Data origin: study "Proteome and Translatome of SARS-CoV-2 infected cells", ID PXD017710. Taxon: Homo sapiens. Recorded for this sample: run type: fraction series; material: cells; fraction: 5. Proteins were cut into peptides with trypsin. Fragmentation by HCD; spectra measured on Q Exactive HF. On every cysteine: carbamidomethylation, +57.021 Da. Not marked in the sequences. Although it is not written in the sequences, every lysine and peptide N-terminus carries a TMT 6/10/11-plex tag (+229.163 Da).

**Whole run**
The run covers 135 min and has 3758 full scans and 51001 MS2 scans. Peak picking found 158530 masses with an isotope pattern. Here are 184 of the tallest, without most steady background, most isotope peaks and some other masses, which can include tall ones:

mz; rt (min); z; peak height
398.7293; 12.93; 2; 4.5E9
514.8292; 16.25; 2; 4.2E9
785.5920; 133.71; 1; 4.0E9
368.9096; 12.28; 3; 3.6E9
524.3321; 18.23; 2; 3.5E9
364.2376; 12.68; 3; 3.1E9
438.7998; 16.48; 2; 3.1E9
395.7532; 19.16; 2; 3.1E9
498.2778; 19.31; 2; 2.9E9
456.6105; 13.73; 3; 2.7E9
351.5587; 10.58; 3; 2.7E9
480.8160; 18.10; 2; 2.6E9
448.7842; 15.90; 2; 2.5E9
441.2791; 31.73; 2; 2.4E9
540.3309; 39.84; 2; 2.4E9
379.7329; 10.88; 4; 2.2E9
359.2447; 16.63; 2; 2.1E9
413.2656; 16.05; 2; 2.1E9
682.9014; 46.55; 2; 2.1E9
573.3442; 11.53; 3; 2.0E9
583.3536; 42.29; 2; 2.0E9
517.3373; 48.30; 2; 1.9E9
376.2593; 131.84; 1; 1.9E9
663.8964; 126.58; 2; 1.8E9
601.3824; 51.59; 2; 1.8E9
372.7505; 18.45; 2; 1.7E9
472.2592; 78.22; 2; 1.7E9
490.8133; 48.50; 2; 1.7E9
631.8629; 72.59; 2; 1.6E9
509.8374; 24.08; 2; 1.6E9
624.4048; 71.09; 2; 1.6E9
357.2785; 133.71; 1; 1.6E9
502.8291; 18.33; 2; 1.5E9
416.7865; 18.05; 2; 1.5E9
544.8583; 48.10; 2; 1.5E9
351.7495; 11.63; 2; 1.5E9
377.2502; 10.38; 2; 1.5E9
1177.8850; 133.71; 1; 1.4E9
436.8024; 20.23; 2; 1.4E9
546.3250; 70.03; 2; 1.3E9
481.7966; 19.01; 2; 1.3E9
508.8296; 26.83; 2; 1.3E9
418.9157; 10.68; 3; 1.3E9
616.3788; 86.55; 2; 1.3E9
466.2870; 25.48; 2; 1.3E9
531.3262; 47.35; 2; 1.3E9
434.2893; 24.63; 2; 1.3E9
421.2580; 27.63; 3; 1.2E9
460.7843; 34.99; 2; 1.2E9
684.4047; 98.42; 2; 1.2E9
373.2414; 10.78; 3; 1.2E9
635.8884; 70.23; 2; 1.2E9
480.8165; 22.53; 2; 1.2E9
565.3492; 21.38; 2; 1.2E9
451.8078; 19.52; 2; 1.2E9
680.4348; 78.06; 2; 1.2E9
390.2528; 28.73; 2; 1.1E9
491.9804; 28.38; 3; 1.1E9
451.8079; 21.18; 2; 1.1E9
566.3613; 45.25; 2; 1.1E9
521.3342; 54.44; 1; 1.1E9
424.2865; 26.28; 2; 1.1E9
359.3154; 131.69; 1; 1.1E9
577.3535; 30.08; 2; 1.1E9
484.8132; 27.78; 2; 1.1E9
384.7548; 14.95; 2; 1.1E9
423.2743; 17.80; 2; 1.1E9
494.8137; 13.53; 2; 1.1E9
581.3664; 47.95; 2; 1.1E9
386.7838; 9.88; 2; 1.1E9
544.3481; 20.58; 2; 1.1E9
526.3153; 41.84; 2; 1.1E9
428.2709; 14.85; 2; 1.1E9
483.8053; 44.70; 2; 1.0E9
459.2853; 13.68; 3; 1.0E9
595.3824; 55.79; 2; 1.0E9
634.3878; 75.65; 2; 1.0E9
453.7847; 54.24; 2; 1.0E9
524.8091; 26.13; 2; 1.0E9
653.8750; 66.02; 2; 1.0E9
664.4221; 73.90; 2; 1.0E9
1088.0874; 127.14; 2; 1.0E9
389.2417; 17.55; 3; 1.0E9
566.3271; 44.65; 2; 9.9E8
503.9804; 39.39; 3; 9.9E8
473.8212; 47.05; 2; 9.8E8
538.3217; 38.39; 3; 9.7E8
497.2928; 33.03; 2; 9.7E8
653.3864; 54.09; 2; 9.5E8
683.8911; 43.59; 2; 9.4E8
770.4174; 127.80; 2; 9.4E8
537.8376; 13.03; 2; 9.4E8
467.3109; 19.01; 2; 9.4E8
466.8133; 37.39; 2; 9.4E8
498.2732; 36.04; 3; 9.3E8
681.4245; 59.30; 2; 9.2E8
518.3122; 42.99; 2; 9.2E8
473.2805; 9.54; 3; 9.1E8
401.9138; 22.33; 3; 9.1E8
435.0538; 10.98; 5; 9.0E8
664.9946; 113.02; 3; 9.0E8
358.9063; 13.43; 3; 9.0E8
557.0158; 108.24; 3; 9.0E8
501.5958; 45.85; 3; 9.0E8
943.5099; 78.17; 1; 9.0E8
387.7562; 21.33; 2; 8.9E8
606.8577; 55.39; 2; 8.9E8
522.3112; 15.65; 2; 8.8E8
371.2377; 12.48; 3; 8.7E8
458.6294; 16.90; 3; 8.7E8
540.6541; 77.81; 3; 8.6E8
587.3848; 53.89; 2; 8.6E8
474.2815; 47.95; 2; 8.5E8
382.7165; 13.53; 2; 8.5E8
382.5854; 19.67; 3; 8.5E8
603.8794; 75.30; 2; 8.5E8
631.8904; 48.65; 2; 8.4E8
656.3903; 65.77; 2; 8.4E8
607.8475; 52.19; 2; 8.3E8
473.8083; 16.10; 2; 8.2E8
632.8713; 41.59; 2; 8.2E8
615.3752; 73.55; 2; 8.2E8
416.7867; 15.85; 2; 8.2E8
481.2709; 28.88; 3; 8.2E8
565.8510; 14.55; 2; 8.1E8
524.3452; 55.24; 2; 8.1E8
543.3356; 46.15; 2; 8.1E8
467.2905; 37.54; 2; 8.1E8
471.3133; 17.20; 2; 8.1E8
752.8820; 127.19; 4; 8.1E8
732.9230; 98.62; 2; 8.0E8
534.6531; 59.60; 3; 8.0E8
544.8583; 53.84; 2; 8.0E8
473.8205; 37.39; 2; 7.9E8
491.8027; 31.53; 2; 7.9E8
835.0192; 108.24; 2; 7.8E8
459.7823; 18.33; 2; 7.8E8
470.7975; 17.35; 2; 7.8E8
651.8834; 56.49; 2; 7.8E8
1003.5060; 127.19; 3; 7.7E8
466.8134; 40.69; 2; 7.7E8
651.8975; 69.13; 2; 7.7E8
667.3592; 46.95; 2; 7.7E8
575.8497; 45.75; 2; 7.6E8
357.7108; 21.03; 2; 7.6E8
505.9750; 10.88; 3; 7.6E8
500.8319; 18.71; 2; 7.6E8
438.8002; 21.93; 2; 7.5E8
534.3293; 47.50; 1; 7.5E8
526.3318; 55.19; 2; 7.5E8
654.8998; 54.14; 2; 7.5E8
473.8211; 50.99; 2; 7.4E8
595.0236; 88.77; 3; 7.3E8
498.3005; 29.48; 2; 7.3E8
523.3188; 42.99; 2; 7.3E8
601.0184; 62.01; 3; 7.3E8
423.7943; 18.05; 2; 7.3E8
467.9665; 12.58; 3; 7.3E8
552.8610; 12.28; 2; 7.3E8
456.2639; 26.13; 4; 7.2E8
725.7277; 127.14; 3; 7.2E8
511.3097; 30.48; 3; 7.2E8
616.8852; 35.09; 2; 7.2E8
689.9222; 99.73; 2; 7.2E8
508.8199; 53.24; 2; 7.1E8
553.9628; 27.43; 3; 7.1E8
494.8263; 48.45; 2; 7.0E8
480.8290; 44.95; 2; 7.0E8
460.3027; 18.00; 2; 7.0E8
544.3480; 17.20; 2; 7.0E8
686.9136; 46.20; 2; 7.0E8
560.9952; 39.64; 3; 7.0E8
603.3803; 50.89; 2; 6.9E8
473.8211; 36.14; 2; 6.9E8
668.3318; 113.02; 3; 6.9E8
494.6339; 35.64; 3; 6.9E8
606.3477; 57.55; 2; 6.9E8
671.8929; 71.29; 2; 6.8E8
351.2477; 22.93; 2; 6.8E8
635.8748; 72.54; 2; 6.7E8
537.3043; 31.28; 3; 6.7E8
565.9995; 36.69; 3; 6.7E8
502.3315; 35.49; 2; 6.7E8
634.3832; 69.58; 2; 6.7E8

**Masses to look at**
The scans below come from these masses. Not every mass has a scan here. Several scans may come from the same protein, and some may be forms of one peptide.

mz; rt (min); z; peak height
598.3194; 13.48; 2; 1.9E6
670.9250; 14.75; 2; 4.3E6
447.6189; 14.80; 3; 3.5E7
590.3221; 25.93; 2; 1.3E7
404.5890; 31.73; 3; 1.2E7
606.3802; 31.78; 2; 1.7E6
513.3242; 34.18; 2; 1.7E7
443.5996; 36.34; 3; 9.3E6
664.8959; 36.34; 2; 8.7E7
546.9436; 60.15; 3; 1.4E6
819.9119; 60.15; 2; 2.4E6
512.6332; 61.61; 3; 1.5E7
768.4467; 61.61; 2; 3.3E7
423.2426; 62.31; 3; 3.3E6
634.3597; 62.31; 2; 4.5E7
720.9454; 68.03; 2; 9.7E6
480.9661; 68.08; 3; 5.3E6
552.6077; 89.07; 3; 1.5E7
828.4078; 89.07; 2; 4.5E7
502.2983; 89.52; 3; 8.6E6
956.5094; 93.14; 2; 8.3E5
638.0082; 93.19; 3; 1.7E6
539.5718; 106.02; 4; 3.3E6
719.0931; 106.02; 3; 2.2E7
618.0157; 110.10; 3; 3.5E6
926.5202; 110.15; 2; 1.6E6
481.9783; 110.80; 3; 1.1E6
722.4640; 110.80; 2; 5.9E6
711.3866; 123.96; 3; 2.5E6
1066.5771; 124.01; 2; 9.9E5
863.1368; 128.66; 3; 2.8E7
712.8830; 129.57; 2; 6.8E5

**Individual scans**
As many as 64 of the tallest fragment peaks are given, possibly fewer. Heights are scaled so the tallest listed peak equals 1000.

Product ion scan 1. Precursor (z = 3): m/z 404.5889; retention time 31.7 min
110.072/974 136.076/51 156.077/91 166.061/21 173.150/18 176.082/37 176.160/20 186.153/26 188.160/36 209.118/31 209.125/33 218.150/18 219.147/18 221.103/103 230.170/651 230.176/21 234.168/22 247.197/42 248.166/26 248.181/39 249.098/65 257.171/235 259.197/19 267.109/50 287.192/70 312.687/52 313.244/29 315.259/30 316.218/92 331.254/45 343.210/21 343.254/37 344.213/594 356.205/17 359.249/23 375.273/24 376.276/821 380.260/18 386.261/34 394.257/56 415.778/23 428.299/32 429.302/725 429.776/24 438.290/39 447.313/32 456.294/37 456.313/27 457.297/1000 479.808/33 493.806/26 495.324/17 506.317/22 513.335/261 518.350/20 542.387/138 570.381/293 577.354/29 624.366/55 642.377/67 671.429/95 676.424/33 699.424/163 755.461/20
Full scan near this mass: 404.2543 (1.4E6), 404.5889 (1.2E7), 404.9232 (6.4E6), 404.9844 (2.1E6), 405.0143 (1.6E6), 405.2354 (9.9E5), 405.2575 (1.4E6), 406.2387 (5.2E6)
Call: GGLLEHK
Confidence: 99%
Source protein: Mannosyl-oligosaccharide 1,2-alpha-mannosidase IA (MAN1A1, P33908)
Marked peaks:
y_1	376.276
y_2	513.335
y_2++	257.171
y_3	642.377
y_4	755.461
b_1	287.192
b_2	344.213
b_3	457.297
b_4	570.381
b_5	699.424
y_1-NH3	359.249
y_2-H2O	495.324
y_3-H2O	624.366
y_3-H2O++	312.687
a_1	259.197
a_2	316.218
a_3	429.302
a_4	542.387
a_5	671.429
internal EH-H2O	249.098
internal EH	267.109
imm H	110.072
intact tag	230.170

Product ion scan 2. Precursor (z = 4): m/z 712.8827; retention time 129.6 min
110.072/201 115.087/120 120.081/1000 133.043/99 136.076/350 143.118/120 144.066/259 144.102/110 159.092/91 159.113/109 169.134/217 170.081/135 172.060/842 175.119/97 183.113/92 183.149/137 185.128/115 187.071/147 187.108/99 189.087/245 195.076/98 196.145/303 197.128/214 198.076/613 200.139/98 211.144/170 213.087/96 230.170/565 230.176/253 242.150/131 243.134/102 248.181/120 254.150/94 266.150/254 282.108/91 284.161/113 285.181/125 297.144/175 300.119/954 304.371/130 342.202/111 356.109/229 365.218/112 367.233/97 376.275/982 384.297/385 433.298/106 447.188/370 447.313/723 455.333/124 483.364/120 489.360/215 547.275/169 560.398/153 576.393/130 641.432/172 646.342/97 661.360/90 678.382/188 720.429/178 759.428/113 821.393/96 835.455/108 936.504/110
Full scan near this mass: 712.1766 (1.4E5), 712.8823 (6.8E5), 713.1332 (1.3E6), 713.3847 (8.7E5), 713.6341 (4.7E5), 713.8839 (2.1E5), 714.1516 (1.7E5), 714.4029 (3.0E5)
Call: unknown

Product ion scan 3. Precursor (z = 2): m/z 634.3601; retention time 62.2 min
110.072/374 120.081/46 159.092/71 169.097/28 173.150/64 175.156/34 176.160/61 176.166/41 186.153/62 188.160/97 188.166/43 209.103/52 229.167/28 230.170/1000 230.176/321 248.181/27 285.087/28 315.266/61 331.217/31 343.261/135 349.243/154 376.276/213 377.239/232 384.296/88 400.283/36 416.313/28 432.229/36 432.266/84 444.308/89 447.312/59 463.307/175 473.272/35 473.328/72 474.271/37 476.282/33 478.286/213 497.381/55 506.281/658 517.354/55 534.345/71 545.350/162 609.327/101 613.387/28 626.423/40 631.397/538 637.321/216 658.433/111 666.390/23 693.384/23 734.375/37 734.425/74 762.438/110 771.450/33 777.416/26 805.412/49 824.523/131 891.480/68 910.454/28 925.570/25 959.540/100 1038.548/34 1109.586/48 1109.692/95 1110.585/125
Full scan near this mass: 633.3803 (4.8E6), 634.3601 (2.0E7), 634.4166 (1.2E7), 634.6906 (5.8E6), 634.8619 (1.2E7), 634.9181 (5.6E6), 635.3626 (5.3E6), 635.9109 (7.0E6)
Call: FEMPASK
Confidence: 99%
Source protein: Microsomal triglyceride transfer protein large subunit (MTTP, P55157)
Marked peaks:
y_1	376.276
y_2	463.307
y_3	534.345
y_4	631.397
y_5	762.438
y_6	891.480
b_1	377.239
b_2	506.281
b_3	637.321
b_4	734.375
b_5	805.412
y_4-H2O	613.387
a_1	349.243
a_2	478.286
a_3	609.327
a_5	777.416
internal PA	169.097
imm F	120.081
intact tag	230.170

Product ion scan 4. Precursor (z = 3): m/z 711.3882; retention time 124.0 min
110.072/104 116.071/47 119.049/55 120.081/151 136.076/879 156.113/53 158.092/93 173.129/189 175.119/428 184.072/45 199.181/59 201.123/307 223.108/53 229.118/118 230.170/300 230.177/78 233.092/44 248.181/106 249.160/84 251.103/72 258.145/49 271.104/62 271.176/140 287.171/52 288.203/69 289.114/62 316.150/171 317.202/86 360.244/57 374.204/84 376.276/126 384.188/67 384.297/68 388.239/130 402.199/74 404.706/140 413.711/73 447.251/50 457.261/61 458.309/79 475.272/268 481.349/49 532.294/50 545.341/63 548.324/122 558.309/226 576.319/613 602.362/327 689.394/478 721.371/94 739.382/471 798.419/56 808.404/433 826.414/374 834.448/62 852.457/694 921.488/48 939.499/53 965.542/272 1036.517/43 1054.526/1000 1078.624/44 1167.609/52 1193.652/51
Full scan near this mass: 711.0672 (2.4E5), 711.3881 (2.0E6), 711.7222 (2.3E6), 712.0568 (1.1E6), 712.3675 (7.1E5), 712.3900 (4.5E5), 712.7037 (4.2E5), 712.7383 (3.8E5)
Call: SASTYSLDILYSGSGILR
Confidence: 99%
Source protein: Microsomal triglyceride transfer protein large subunit (MTTP, P55157)
Marked peaks:
y_1	175.119
y_2	288.203
y_4	458.309
y_5	545.341
y_6	602.362
y_7	689.394
y_8	852.457
y_9	965.542
y_10	1078.624
y_11	1193.652
b_1	317.202
b_2	388.239
b_3	475.272
b_4	576.319
b_5	739.382
b_6	826.414
b_7	939.499
b_8	1054.526
b_9	1167.609
y_1-NH3	158.092
y_2-NH3	271.176
y_8-H2O	834.448
b_3-H2O	457.261
b_4-H2O	558.309
b_5-H2O	721.371
b_6-H2O	808.404
b_7-H2O	921.488
b_8-H2O	1036.517
a_2	360.244
a_4	548.324
a_6	798.419
internal SL-CO	173.129
internal SL	201.123
internal YS-CO	223.108
internal LD	229.118
internal YS-H2O	233.092
internal YS	251.103
internal SGI	258.145
internal SGSG	289.114
internal SLD	316.150
imm Y	136.076
intact tag	230.170

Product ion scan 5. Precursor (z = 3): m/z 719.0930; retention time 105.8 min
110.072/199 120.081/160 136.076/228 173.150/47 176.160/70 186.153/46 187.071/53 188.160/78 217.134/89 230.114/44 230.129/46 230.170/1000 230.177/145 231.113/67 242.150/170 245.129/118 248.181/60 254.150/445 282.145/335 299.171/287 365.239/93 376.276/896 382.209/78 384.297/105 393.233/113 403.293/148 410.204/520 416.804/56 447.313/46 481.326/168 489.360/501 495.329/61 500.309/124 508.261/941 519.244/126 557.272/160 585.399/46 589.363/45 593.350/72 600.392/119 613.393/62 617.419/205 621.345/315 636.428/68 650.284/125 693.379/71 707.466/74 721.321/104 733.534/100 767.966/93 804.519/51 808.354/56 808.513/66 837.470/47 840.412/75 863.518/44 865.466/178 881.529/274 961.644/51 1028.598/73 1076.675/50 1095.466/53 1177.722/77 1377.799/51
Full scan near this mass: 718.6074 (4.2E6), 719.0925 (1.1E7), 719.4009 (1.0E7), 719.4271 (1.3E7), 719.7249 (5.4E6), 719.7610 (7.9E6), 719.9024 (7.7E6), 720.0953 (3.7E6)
Call: YDLPFITDEVKK
Confidence: 99%
Source protein: Microsomal triglyceride transfer protein large subunit (MTTP, P55157)
Marked peaks:
y_1	376.276
y_2	733.534
y_3++	416.804
y_4	961.644
y_4++	481.326
y_5	1076.675
y_6	1177.722
y_6++	589.363
y_9++	767.966
b_1	393.233
b_2	508.261
b_3	621.345
b_5	865.466
a_1	365.239
a_3	593.350
a_5	837.470
imm F	120.081
imm Y	136.076
intact tag	230.170

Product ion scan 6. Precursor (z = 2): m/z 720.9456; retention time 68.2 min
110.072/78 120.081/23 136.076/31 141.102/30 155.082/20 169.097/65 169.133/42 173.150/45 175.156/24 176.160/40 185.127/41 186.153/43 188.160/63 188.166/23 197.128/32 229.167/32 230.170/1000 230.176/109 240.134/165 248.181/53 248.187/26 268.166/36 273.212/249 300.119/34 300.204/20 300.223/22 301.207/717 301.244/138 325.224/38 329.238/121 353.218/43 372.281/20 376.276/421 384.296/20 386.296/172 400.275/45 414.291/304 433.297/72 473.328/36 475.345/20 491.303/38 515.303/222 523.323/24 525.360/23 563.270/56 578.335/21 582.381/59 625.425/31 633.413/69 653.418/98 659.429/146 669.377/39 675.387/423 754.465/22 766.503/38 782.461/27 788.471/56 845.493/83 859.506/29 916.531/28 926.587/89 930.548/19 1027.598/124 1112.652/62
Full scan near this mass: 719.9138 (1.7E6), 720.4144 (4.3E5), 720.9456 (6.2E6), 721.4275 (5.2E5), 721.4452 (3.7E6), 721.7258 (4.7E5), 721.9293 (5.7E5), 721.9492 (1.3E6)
Call: VPVAPDSIGK
Confidence: 85%
Close rivals: anything else 15%
Source protein: Peroxisomal membrane protein PEX13 (PEX13, Q92968)
Marked peaks:
y_1	376.276
y_2	433.297
y_4	633.413
y_6	845.493
y_7	916.531
y_9	1112.652
b_1	329.238
b_3	525.360
a_1	301.244
intact tag	230.170
Further peaks fit a co-eluting peptide: AVDPGLPSVK, 2+, precursor 720.94. Ions: b_2 400.275, y_2 475.345, b_3 515.303, y_4 659.429, b_5 669.377, b_6 782.461, y_7 926.587

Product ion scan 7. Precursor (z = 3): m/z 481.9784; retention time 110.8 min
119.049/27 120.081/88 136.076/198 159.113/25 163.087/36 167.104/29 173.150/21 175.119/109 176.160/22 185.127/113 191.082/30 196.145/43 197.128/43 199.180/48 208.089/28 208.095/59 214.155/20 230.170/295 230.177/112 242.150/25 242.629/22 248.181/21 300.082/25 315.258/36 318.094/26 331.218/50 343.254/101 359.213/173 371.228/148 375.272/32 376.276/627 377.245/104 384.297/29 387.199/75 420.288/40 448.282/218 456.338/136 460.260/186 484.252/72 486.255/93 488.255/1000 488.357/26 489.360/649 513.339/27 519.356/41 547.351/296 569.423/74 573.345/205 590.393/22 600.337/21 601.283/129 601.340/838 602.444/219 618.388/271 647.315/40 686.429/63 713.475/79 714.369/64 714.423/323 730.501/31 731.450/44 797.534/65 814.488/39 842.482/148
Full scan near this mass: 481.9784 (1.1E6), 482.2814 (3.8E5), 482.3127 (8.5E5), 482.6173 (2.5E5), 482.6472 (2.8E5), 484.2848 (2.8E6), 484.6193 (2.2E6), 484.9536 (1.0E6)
Call: EEILQILK
Confidence: 75%
Close rivals: EELLQLIK 20%
The sequence fits with Ile and with Leu.
Source protein: Microsomal triglyceride transfer protein large subunit (MTTP, P55157) (or a close relative)
Marked peaks, taking the likeliest candidate:
y_1	376.276
y_2	489.360
y_3	602.444
y_4	730.501
b_1	359.213
b_2	488.255
b_3	601.340
b_4	714.423
b_5	842.482
y_4-NH3	713.475
a_1	331.218
a_2	460.260
a_3	573.345
a_4	686.429
a_5	814.488
internal LQ-CO	214.155
internal LQ	242.150
intact tag	230.170

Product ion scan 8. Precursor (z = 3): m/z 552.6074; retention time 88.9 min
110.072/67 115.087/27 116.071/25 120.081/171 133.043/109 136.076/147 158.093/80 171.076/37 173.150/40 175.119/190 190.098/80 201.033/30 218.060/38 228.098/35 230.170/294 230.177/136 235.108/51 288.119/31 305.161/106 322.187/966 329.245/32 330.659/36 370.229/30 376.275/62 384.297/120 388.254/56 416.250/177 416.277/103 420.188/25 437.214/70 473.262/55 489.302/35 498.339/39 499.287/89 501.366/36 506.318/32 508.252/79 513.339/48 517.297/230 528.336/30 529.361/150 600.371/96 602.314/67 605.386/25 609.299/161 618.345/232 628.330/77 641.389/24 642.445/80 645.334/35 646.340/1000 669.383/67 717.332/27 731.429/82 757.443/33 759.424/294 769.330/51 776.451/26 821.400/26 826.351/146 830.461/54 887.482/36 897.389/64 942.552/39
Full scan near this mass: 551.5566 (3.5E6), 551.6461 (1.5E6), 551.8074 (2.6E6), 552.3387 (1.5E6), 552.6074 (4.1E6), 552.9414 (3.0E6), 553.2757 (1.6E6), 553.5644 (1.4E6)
Call: WTELAGCTADFR
Confidence: 99%
Source protein: Vesicular integral-membrane protein VIP36 (LMAN2, Q12907)
Marked peaks:
y_1	175.119
y_2	322.187
y_3	437.214
y_4	508.252
y_5	609.299
y_6	769.330
y_7	826.351
y_8	897.389
b_1	416.250
b_2	517.297
b_3	646.340
b_4	759.424
b_5	830.461
b_6	887.482
y_1-NH3	158.093
y_2-NH3	305.161
y_3-NH3	420.188
b_2-H2O	499.287
b_3-H2O	628.330
a_1	388.254
a_2	489.302
a_3	618.345
a_4	731.429
internal GC	218.060
internal TAD	288.119
imm F	120.081
imm C(cam)	133.043
intact tag	230.170

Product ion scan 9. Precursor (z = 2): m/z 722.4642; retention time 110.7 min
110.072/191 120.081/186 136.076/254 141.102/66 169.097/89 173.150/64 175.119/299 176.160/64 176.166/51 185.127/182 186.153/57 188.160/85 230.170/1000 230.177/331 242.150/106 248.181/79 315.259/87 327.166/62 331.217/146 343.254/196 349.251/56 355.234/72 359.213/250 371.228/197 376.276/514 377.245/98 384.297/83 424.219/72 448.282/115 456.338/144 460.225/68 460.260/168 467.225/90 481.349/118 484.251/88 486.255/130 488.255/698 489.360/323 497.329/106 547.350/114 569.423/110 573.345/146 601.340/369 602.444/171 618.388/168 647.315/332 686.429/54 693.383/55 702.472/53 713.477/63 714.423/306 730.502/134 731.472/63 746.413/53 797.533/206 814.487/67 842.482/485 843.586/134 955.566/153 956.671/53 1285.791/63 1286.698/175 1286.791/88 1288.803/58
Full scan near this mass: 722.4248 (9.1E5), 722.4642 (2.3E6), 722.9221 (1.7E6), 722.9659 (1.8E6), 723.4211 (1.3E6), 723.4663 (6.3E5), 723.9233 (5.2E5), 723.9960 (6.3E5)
Call: EEILQILK
Confidence: 75%
Close rivals: EELLQLIK 20%
The sequence fits with Ile and with Leu.
Source protein: Microsomal triglyceride transfer protein large subunit (MTTP, P55157) (or a close relative)
Marked peaks, taking the likeliest candidate:
y_1	376.276
y_2	489.360
y_3	602.444
y_4	730.502
y_5	843.586
y_6	956.671
b_1	359.213
b_2	488.255
b_3	601.340
b_4	714.423
b_5	842.482
b_6	955.566
y_4-NH3	713.477
a_1	331.217
a_2	460.260
a_3	573.345
a_4	686.429
a_5	814.487
internal ILQ	355.234
intact tag	230.170

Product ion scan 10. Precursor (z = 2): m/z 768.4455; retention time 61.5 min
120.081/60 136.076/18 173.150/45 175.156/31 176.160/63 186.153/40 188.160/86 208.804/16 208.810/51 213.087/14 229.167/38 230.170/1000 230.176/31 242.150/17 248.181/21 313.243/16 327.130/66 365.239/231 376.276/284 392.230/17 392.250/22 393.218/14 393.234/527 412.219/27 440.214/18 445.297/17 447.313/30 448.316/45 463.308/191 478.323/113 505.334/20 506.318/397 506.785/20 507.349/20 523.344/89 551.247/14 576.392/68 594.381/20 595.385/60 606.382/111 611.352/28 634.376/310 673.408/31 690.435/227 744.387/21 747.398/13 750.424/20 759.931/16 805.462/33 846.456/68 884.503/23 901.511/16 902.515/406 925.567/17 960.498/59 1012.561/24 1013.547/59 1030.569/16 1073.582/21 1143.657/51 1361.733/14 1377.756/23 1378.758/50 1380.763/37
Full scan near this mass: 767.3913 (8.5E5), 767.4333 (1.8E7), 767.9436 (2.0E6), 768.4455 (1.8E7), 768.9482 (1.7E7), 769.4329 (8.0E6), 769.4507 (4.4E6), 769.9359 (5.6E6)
Call: YLQPDNLSK
Confidence: 99%
Source protein: Microsomal triglyceride transfer protein large subunit (MTTP, P55157)
Marked peaks:
y_1	376.276
y_2	463.308
y_3	576.392
y_4	690.435
y_5	805.462
y_6	902.515
y_7	1030.569
y_8	1143.657
b_1	393.234
b_2	506.318
b_3	634.376
b_5	846.456
b_6	960.498
b_7	1073.582
y_2-H2O	445.297
y_4-NH3	673.408
y_6-H2O	884.503
y_7-H2O	1012.561
y_7-NH3	1013.547
y_7-H2O++	506.785
a_1	365.239
a_2	478.323
a_3	606.382
precursor-NH3++	759.931
internal PD	213.087
internal LQ	242.150
internal PDN	327.130
internal PDNL	440.214
imm Y	136.076
intact tag	230.170

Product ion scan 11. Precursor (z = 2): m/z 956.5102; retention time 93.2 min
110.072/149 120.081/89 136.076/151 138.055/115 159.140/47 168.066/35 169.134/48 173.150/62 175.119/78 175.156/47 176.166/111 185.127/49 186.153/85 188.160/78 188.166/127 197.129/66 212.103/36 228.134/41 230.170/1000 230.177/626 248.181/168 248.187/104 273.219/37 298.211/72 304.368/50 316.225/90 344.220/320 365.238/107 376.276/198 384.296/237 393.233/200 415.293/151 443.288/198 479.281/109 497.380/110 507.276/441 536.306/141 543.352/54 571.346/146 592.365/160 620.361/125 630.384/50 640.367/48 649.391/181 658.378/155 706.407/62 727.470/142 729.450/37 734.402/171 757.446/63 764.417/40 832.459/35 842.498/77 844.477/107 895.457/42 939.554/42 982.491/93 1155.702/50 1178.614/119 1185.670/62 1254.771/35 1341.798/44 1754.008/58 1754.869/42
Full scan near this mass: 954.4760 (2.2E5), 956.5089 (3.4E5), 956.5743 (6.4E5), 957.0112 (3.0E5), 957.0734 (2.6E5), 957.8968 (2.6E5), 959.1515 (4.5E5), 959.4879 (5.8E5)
Call: YNINPVSMDICK
Confidence: 99%
Source protein: Alpha-aminoadipic semialdehyde synthase, mitochondrial (AASS, Q9UDR5)
Marked peaks:
y_1	376.276
y_2	536.306
y_3	649.391
y_4	764.417
y_5	895.457
y_6	982.491
y_8	1178.614
b_1	393.233
b_2	507.276
b_3	620.361
b_4	734.402
a_1	365.238
a_2	479.281
a_3	592.365
a_4	706.407
imm Y	136.076
intact tag	230.170

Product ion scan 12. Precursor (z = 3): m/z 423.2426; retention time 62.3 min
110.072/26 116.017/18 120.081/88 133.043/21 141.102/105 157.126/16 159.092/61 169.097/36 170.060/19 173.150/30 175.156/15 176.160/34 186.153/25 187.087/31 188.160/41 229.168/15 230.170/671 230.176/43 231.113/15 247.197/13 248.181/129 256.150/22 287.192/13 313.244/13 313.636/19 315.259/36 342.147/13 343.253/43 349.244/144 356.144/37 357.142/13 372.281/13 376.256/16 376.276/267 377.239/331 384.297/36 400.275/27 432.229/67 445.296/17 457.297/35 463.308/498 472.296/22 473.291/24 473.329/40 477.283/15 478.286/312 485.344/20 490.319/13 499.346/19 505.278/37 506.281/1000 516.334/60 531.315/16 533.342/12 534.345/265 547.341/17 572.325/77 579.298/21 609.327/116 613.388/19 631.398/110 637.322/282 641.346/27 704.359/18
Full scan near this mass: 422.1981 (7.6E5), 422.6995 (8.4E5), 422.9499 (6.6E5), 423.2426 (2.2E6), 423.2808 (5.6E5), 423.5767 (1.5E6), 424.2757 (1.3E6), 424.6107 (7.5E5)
The same neutral mass as scan 3, at another charge and at about the same time. Recurring here: scan 3's b_1, b_2, b_3, y_1, y_2, y_3 and y_4.
Call: FEMPASK
Confidence: 99%
Source protein: Microsomal triglyceride transfer protein large subunit (MTTP, P55157)
Marked peaks:
y_1	376.276
y_2	463.308
y_3	534.345
y_4	631.398
b_1	377.239
b_2	506.281
b_3	637.322
y_2-H2O	445.296
y_3-H2O	516.334
y_4-H2O	613.388
a_1	349.244
a_2	478.286
a_3	609.327
internal PA-CO	141.102
internal PA	169.097
imm F	120.081
intact tag	230.170

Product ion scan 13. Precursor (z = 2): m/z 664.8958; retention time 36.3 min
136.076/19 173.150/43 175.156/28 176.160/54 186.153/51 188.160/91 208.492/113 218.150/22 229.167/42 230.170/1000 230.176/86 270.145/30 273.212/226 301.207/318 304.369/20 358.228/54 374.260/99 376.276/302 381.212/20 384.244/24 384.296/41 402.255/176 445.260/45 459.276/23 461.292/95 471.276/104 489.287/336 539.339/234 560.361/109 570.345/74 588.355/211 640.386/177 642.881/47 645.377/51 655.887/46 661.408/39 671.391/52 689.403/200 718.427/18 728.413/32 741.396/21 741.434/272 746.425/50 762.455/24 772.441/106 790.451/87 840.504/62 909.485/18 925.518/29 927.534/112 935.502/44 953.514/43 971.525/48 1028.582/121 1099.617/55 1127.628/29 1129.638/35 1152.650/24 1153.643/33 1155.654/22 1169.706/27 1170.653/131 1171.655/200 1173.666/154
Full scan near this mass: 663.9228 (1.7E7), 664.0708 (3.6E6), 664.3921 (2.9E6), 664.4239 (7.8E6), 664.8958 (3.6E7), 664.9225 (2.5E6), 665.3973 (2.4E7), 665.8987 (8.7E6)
Call: ATSVTTYK
Confidence: 99%
Source protein: Microsomal triglyceride transfer protein large subunit (MTTP, P55157)
Marked peaks:
y_1	376.276
y_2	539.339
y_3	640.386
y_4	741.434
y_5	840.504
y_6	927.534
y_7	1028.582
b_1	301.207
b_2	402.255
b_3	489.287
b_4	588.355
b_5	689.403
b_6	790.451
b_7	953.514
b_2-H2O	384.244
b_3-H2O	471.276
b_4-H2O	570.345
b_5-H2O	671.391
b_6-H2O	772.441
b_7-H2O	935.502
a_1	273.212
a_2	374.260
a_3	461.292
a_4	560.361
a_5	661.408
a_6	762.455
a_7	925.518
precursor-H2O++	655.887
imm Y	136.076
intact tag	230.170

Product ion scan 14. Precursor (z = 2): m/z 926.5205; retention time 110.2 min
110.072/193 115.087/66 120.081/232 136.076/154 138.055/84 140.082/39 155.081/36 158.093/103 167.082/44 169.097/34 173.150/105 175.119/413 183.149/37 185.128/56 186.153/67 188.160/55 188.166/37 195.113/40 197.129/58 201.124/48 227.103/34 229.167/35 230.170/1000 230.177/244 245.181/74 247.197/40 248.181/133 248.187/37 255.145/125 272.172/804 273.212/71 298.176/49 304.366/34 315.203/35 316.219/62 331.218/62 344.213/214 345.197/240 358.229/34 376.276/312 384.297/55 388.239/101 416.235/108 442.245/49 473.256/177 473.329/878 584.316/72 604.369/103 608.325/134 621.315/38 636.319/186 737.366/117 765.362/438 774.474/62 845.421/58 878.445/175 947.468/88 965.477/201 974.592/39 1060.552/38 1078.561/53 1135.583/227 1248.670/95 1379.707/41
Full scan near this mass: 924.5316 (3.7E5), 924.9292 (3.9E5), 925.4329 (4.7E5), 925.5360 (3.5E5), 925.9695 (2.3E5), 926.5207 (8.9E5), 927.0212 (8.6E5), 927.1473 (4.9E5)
Call: DAGYEISLGLMPK
Confidence: 99%
Source protein: Alpha-aminoadipic semialdehyde synthase, mitochondrial (AASS, Q9UDR5)
Marked peaks:
y_1	376.276
y_2	473.329
y_3	604.369
y_5	774.474
y_7	974.592
b_1	345.197
b_2	416.235
b_3	473.256
b_4	636.319
b_5	765.362
b_6	878.445
b_7	965.477
b_8	1078.561
b_9	1135.583
b_10	1248.670
b_11	1379.707
b_7-H2O	947.468
b_8-H2O	1060.552
a_2	388.239
a_4	608.325
a_5	737.366
internal IS	201.124
imm Y	136.076
intact tag	230.170

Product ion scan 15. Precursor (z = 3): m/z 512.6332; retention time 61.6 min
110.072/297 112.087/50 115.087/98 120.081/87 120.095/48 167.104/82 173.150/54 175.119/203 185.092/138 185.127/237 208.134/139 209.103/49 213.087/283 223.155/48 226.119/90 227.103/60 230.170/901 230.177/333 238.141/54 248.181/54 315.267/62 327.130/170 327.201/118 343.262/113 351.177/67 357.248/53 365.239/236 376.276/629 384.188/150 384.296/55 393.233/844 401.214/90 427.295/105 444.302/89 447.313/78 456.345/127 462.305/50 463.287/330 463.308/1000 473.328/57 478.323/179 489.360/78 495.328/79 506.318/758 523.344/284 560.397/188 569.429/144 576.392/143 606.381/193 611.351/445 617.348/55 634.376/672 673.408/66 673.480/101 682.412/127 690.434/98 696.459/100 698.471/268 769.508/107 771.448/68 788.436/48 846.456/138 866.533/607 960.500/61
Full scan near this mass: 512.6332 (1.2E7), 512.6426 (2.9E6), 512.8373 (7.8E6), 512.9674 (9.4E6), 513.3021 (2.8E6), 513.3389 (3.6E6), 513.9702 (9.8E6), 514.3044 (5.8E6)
Same neutral mass as scan 10, in a different charge state and at about the same time. Shared peaks include scan 10's b_2, b_3, b_5, b_6, y_1, y_2, y_3 and y_4.
Call: YLQPDNLSK
Confidence: 99%
Source protein: Microsomal triglyceride transfer protein large subunit (MTTP, P55157)
Marked peaks:
y_1	376.276
y_2	463.308
y_3	576.392
y_4	690.434
b_1	393.233
b_2	506.318
b_3	634.376
b_5	846.456
b_6	960.500
y_2-H2O++	223.155
y_4-NH3	673.408
y_5-NH3	788.436
b_3-NH3	617.348
a_1	365.239
a_2	478.323
a_3	606.381
internal PD-CO	185.092
internal PD	213.087
internal QP	226.119
internal PDN	327.130
intact tag	230.170

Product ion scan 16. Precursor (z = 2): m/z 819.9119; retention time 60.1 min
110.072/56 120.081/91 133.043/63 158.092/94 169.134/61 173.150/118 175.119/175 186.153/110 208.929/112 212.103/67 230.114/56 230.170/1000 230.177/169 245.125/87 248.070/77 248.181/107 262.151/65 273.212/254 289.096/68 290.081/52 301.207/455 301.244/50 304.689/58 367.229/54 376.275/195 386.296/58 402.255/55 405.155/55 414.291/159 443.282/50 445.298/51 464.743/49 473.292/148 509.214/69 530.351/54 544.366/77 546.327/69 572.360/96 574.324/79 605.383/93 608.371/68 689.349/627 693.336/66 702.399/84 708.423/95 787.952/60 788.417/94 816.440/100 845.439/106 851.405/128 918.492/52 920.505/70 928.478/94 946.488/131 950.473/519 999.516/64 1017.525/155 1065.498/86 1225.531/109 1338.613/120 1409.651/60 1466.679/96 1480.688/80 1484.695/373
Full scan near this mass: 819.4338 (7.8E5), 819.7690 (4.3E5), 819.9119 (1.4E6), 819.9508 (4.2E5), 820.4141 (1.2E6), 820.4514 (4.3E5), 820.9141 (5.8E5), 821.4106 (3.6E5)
Call: ALCDVGTAISCSR
Confidence: 99%
Source protein: Vitamin K epoxide reductase complex subunit 1 (VKORC1, Q9BQB6)
Marked peaks:
y_1	175.119
y_2	262.151
y_4	509.214
y_6	693.336
y_8	851.405
y_9	950.473
y_10	1065.498
y_11	1225.531
y_12	1338.613
b_1	301.207
b_2	414.291
b_3	574.324
b_4	689.349
b_5	788.417
b_6	845.439
b_7	946.488
b_8	1017.525
y_1-NH3	158.092
y_2-NH3	245.125
y_3-NH3	405.155
b_7-H2O	928.478
b_8-H2O	999.516
a_1	273.212
a_2	386.296
a_3	546.327
a_7	918.492
internal GTA-H2O	212.103
internal GTA	230.114
internal SC	248.070
imm C(cam)	133.043
intact tag	230.170

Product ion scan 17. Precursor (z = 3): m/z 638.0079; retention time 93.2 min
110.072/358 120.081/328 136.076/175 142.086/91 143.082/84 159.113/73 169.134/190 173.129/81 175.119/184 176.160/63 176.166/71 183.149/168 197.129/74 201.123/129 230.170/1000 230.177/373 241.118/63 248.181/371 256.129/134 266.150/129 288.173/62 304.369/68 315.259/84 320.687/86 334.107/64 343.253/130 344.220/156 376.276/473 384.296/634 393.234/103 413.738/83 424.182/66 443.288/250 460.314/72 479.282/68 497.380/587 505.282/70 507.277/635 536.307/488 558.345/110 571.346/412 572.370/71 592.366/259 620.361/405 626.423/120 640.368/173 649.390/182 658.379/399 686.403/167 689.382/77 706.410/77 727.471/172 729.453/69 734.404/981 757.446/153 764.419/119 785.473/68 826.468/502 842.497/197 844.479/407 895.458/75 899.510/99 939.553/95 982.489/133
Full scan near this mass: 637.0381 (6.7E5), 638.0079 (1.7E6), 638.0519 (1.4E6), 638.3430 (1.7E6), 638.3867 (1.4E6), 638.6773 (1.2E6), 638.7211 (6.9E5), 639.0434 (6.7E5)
Same neutral mass as scan 11, in a different charge state and at about the same time. Recurring here: scan 11's b_3, b_4, y_1, y_2, y_3, y_4, y_5 and y_6.
Call: YNINPVSMDICK
Confidence: 99%
Source protein: Alpha-aminoadipic semialdehyde synthase, mitochondrial (AASS, Q9UDR5)
Marked peaks:
y_1	376.276
y_2	536.307
y_3	649.390
y_4	764.419
y_5	895.458
y_6	982.489
b_1	393.234
b_2	507.277
b_3	620.361
b_4	734.404
a_2	479.282
a_3	592.366
a_4	706.410
internal SMD	334.107
imm Y	136.076
intact tag	230.170

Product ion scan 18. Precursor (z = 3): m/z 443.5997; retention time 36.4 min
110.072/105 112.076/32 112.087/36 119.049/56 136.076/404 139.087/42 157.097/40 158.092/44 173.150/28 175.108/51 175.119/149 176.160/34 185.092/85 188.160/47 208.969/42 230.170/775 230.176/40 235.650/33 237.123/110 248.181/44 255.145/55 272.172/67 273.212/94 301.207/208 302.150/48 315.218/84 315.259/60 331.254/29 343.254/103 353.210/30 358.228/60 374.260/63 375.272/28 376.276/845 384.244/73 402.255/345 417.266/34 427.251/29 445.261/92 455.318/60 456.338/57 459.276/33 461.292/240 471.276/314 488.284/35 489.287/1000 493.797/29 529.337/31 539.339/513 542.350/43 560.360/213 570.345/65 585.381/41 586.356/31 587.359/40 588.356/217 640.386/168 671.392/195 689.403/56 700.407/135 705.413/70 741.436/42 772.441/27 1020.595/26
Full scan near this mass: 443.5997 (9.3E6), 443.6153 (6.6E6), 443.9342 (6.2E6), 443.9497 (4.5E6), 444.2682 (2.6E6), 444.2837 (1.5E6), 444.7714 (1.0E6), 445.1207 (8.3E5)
The same neutral mass as scan 13, at another charge and at about the same time. Shared peaks include scan 13's b_2, b_3, b_4, b_5, y_1, y_2, y_3 and y_4.
Call: ATSVTTYK
Confidence: 99%
Source protein: Microsomal triglyceride transfer protein large subunit (MTTP, P55157)
Marked peaks:
y_1	376.276
y_2	539.339
y_3	640.386
y_4	741.436
b_1	301.207
b_2	402.255
b_3	489.287
b_4	588.356
b_5	689.403
b_2-H2O	384.244
b_3-H2O	471.276
b_4-H2O	570.345
b_5-H2O	671.392
b_6-H2O	772.441
a_1	273.212
a_2	374.260
a_3	461.292
a_4	560.360
imm Y	136.076
intact tag	230.170

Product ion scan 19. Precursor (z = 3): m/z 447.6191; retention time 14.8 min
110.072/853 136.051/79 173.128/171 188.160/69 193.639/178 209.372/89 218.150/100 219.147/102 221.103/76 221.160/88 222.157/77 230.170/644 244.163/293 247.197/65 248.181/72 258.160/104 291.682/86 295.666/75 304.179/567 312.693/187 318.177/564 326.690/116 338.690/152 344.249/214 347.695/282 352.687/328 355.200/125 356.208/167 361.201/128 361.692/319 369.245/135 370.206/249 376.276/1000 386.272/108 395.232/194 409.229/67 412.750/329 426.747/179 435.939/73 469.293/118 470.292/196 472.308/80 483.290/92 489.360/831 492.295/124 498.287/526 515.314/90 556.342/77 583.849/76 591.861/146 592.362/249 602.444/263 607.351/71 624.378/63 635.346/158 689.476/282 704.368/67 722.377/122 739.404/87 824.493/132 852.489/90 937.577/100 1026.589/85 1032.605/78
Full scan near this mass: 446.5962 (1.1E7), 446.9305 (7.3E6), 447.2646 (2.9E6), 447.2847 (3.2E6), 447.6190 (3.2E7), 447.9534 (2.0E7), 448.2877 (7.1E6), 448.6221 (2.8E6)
Call: REHSLIK
Confidence: 99%
Source protein: Vesicular integral-membrane protein VIP36 (LMAN2, Q12907)
Marked peaks:
y_1	376.276
y_2	489.360
y_3	602.444
y_4	689.476
b_1	386.272
b_1++	193.639
b_2	515.314
b_2++	258.160
b_3++	326.690
b_4	739.404
b_4++	370.206
b_5	852.489
b_5++	426.747
b_6++	483.290
b_2-NH3	498.287
b_3-NH3	635.346
b_3-NH3++	318.177
b_4-NH3	722.377
b_4-H2O++	361.201
b_4-NH3++	361.692
a_3	624.378
a_5	824.493
imm H	110.072
intact tag	230.170

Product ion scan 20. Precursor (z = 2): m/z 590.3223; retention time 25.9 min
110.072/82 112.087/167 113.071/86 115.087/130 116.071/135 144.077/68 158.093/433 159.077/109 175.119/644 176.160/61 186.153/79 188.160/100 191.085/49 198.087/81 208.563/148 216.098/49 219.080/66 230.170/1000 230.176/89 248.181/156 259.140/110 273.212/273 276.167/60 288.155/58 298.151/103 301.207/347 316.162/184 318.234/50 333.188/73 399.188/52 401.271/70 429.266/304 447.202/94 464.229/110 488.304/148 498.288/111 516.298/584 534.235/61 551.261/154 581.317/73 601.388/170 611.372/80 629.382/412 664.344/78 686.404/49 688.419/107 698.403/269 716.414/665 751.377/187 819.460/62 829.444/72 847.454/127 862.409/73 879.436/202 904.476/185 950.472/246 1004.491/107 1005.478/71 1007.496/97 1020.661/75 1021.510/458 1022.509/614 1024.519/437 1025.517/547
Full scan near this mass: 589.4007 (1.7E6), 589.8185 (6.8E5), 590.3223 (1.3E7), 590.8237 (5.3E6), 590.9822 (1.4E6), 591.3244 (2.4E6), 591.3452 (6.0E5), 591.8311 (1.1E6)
Call: AQSLSMGTR
Confidence: 99%
Source protein: Alpha-aminoadipic semialdehyde synthase, mitochondrial (AASS, Q9UDR5)
Marked peaks:
y_1	175.119
y_2	276.167
y_3	333.188
y_4	464.229
y_5	551.261
y_6	664.344
y_7	751.377
y_8	879.436
b_1	301.207
b_2	429.266
b_3	516.298
b_4	629.382
b_5	716.414
b_6	847.454
b_7	904.476
y_1-NH3	158.093
y_2-NH3	259.140
y_3-NH3	316.162
y_4-NH3	447.202
y_5-NH3	534.235
y_8-NH3	862.409
b_3-H2O	498.288
b_4-H2O	611.372
b_5-H2O	698.403
b_6-H2O	829.444
a_1	273.212
a_2	401.271
a_3	488.304
a_4	601.388
a_5	688.419
a_6	819.460
precursor-H2O++	581.317
internal GT	159.077
internal SM-CO	191.085
internal QS-H2O	198.087
internal QS	216.098
internal SM	219.080
internal SLS	288.155
imm R-NH3	112.087
intact tag	230.170

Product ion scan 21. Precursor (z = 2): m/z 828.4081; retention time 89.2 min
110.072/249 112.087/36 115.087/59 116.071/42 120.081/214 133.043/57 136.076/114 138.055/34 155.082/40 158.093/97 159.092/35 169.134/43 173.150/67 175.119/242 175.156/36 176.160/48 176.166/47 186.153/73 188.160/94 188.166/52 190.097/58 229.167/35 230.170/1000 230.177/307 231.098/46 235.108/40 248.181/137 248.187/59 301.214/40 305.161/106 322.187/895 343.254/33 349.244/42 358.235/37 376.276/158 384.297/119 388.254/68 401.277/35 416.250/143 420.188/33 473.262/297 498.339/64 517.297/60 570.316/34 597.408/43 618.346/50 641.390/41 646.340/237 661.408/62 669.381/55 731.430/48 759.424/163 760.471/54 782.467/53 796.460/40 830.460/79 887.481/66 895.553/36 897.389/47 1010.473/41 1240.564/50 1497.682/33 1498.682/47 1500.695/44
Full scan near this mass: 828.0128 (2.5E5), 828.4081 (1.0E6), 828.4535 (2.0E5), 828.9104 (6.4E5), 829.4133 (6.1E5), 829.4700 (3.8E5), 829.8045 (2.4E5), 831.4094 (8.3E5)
The same neutral mass as scan 8, at another charge and at about the same time. Shared peaks include scan 8's b_2, b_3, b_4, b_5, b_6, y_1, y_2 and y_8.
Call: WTELAGCTADFR
Confidence: 99%
Source protein: Vesicular integral-membrane protein VIP36 (LMAN2, Q12907)
Marked peaks:
y_1	175.119
y_2	322.187
y_8	897.389
y_9	1010.473
y_11	1240.564
b_1	416.250
b_2	517.297
b_3	646.340
b_4	759.424
b_5	830.460
b_6	887.481
y_1-NH3	158.093
y_2-NH3	305.161
y_3-NH3	420.188
a_1	388.254
a_3	618.346
a_4	731.430
imm R-NH3	112.087
imm F	120.081
imm C(cam)	133.043
imm W	159.092
intact tag	230.170

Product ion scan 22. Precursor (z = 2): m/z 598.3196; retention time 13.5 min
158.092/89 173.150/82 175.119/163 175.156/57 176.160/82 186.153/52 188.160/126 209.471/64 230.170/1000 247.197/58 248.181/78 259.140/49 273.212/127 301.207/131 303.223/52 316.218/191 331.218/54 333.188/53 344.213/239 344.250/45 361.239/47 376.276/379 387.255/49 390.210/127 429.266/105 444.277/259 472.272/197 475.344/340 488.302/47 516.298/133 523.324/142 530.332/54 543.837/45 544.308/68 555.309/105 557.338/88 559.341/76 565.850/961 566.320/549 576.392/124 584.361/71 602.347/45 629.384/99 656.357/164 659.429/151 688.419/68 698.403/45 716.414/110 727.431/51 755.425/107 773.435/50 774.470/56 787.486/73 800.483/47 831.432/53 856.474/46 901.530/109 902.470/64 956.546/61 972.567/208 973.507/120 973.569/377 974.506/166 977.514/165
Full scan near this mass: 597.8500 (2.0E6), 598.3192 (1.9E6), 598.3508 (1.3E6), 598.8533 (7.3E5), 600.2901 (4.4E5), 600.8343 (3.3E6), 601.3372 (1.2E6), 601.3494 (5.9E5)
Against scan 20, this peptide measures about 15.99 Da heavier. Recurring here: scan 20's b_1, b_2, b_3, b_4, b_5, y_1 and y_3.
Call: AQSLSM(ox)GTR
Confidence: 90%
Source protein: Alpha-aminoadipic semialdehyde synthase, mitochondrial (AASS, Q9UDR5)
Marked peaks:
y_1	175.119
y_3	333.188
b_1	301.207
b_2	429.266
b_3	516.298
b_4	629.384
b_5	716.414
y_1-NH3	158.092
y_2-NH3	259.140
y_8-CH4SO	831.432
b_5-H2O	698.403
b_7-CH4SO	856.474
a_1	273.212
a_3	488.302
a_5	688.419
precursor-CH4SO++	566.320
intact tag	230.170

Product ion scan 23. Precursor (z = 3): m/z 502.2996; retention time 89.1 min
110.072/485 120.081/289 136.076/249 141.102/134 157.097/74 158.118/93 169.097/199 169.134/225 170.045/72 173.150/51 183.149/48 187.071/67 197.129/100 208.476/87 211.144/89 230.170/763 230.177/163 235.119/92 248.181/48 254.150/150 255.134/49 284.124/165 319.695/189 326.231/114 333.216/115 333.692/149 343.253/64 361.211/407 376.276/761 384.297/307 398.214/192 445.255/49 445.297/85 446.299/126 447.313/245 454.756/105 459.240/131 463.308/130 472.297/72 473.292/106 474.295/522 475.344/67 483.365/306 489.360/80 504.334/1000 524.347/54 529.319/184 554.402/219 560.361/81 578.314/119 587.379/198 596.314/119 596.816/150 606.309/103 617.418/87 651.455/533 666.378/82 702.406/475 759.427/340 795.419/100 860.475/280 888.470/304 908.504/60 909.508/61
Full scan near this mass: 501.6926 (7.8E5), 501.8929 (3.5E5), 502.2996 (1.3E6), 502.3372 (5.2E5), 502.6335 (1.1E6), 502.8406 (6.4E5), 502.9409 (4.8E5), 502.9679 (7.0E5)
Call: MLLDGEIGAK
Confidence: 99%
Source protein: Alpha-aminoadipic semialdehyde synthase, mitochondrial (AASS, Q9UDR5)
Marked peaks:
y_1	376.276
y_2	447.313
y_3	504.334
y_4	617.418
b_1	361.211
b_2	474.295
b_3	587.379
b_4	702.406
b_5	759.427
b_6	888.470
a_1	333.216
a_2	446.299
a_6	860.475
intact tag	230.170

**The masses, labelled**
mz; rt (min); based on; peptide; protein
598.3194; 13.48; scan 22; AQSLSM(ox)GTR; AASS
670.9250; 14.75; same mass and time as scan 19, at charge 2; REHSLIK; LMAN2
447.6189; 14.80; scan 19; REHSLIK; LMAN2
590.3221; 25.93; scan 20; AQSLSMGTR; AASS
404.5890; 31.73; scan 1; GGLLEHK; MAN1A1
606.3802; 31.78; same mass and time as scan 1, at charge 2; GGLLEHK; MAN1A1
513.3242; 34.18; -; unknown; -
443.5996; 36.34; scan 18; ATSVTTYK; MTTP
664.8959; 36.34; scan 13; ATSVTTYK; MTTP
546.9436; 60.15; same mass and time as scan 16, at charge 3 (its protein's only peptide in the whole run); ALCDVGTAISCSR; VKORC1 (rests on one peptide)
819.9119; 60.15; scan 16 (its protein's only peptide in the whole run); ALCDVGTAISCSR; VKORC1 (rests on one peptide)
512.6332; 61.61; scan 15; YLQPDNLSK; MTTP
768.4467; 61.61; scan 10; YLQPDNLSK; MTTP
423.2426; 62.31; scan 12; FEMPASK; MTTP
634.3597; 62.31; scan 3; FEMPASK; MTTP
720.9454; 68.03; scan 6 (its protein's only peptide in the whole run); VPVAPDSIGK; PEX13 (rests on one peptide)
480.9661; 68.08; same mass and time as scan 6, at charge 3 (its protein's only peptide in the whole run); VPVAPDSIGK; PEX13 (rests on one peptide)
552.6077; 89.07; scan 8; WTELAGCTADFR; LMAN2
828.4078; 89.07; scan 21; WTELAGCTADFR; LMAN2
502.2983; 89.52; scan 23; MLLDGEIGAK; AASS
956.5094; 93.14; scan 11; YNINPVSMDICK; AASS
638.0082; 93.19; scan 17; YNINPVSMDICK; AASS
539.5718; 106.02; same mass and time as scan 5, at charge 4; YDLPFITDEVKK; MTTP
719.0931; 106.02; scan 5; YDLPFITDEVKK; MTTP
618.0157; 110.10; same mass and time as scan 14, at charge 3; DAGYEISLGLMPK; AASS
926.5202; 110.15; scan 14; DAGYEISLGLMPK; AASS
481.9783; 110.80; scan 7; EEILQILK (I or L uncertain); MTTP (or a close relative)
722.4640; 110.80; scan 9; EEILQILK (I or L uncertain); MTTP (or a close relative)
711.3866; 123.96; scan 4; SASTYSLDILYSGSGILR; MTTP
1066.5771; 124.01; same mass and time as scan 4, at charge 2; SASTYSLDILYSGSGILR; MTTP
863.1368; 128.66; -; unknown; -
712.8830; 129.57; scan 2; unknown; -

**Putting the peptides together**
- Scans 3, 4, 5, 7, 9, 10, 12, 13, 15 and 18: 6 peptides of Microsomal triglyceride transfer protein large subunit (MTTP, P55157). These scans cover residues 214-221, 314-322, 342-349, 511-522, 585-591 and 627-644 of its 894 residues. 1 of the peptides could also come from a close relative.
- Scans 8, 19 and 21: 2 peptides of Vesicular integral-membrane protein VIP36 (LMAN2, Q12907). These scans cover residues 56-62 and 196-207 of its 356 residues.
- Scans 11, 14, 17, 20, 22 and 23: 4 peptides of Alpha-aminoadipic semialdehyde synthase, mitochondrial (AASS, Q9UDR5). These scans cover residues 200-212, 472-480, 524-535 and 884-893 of its 926 residues.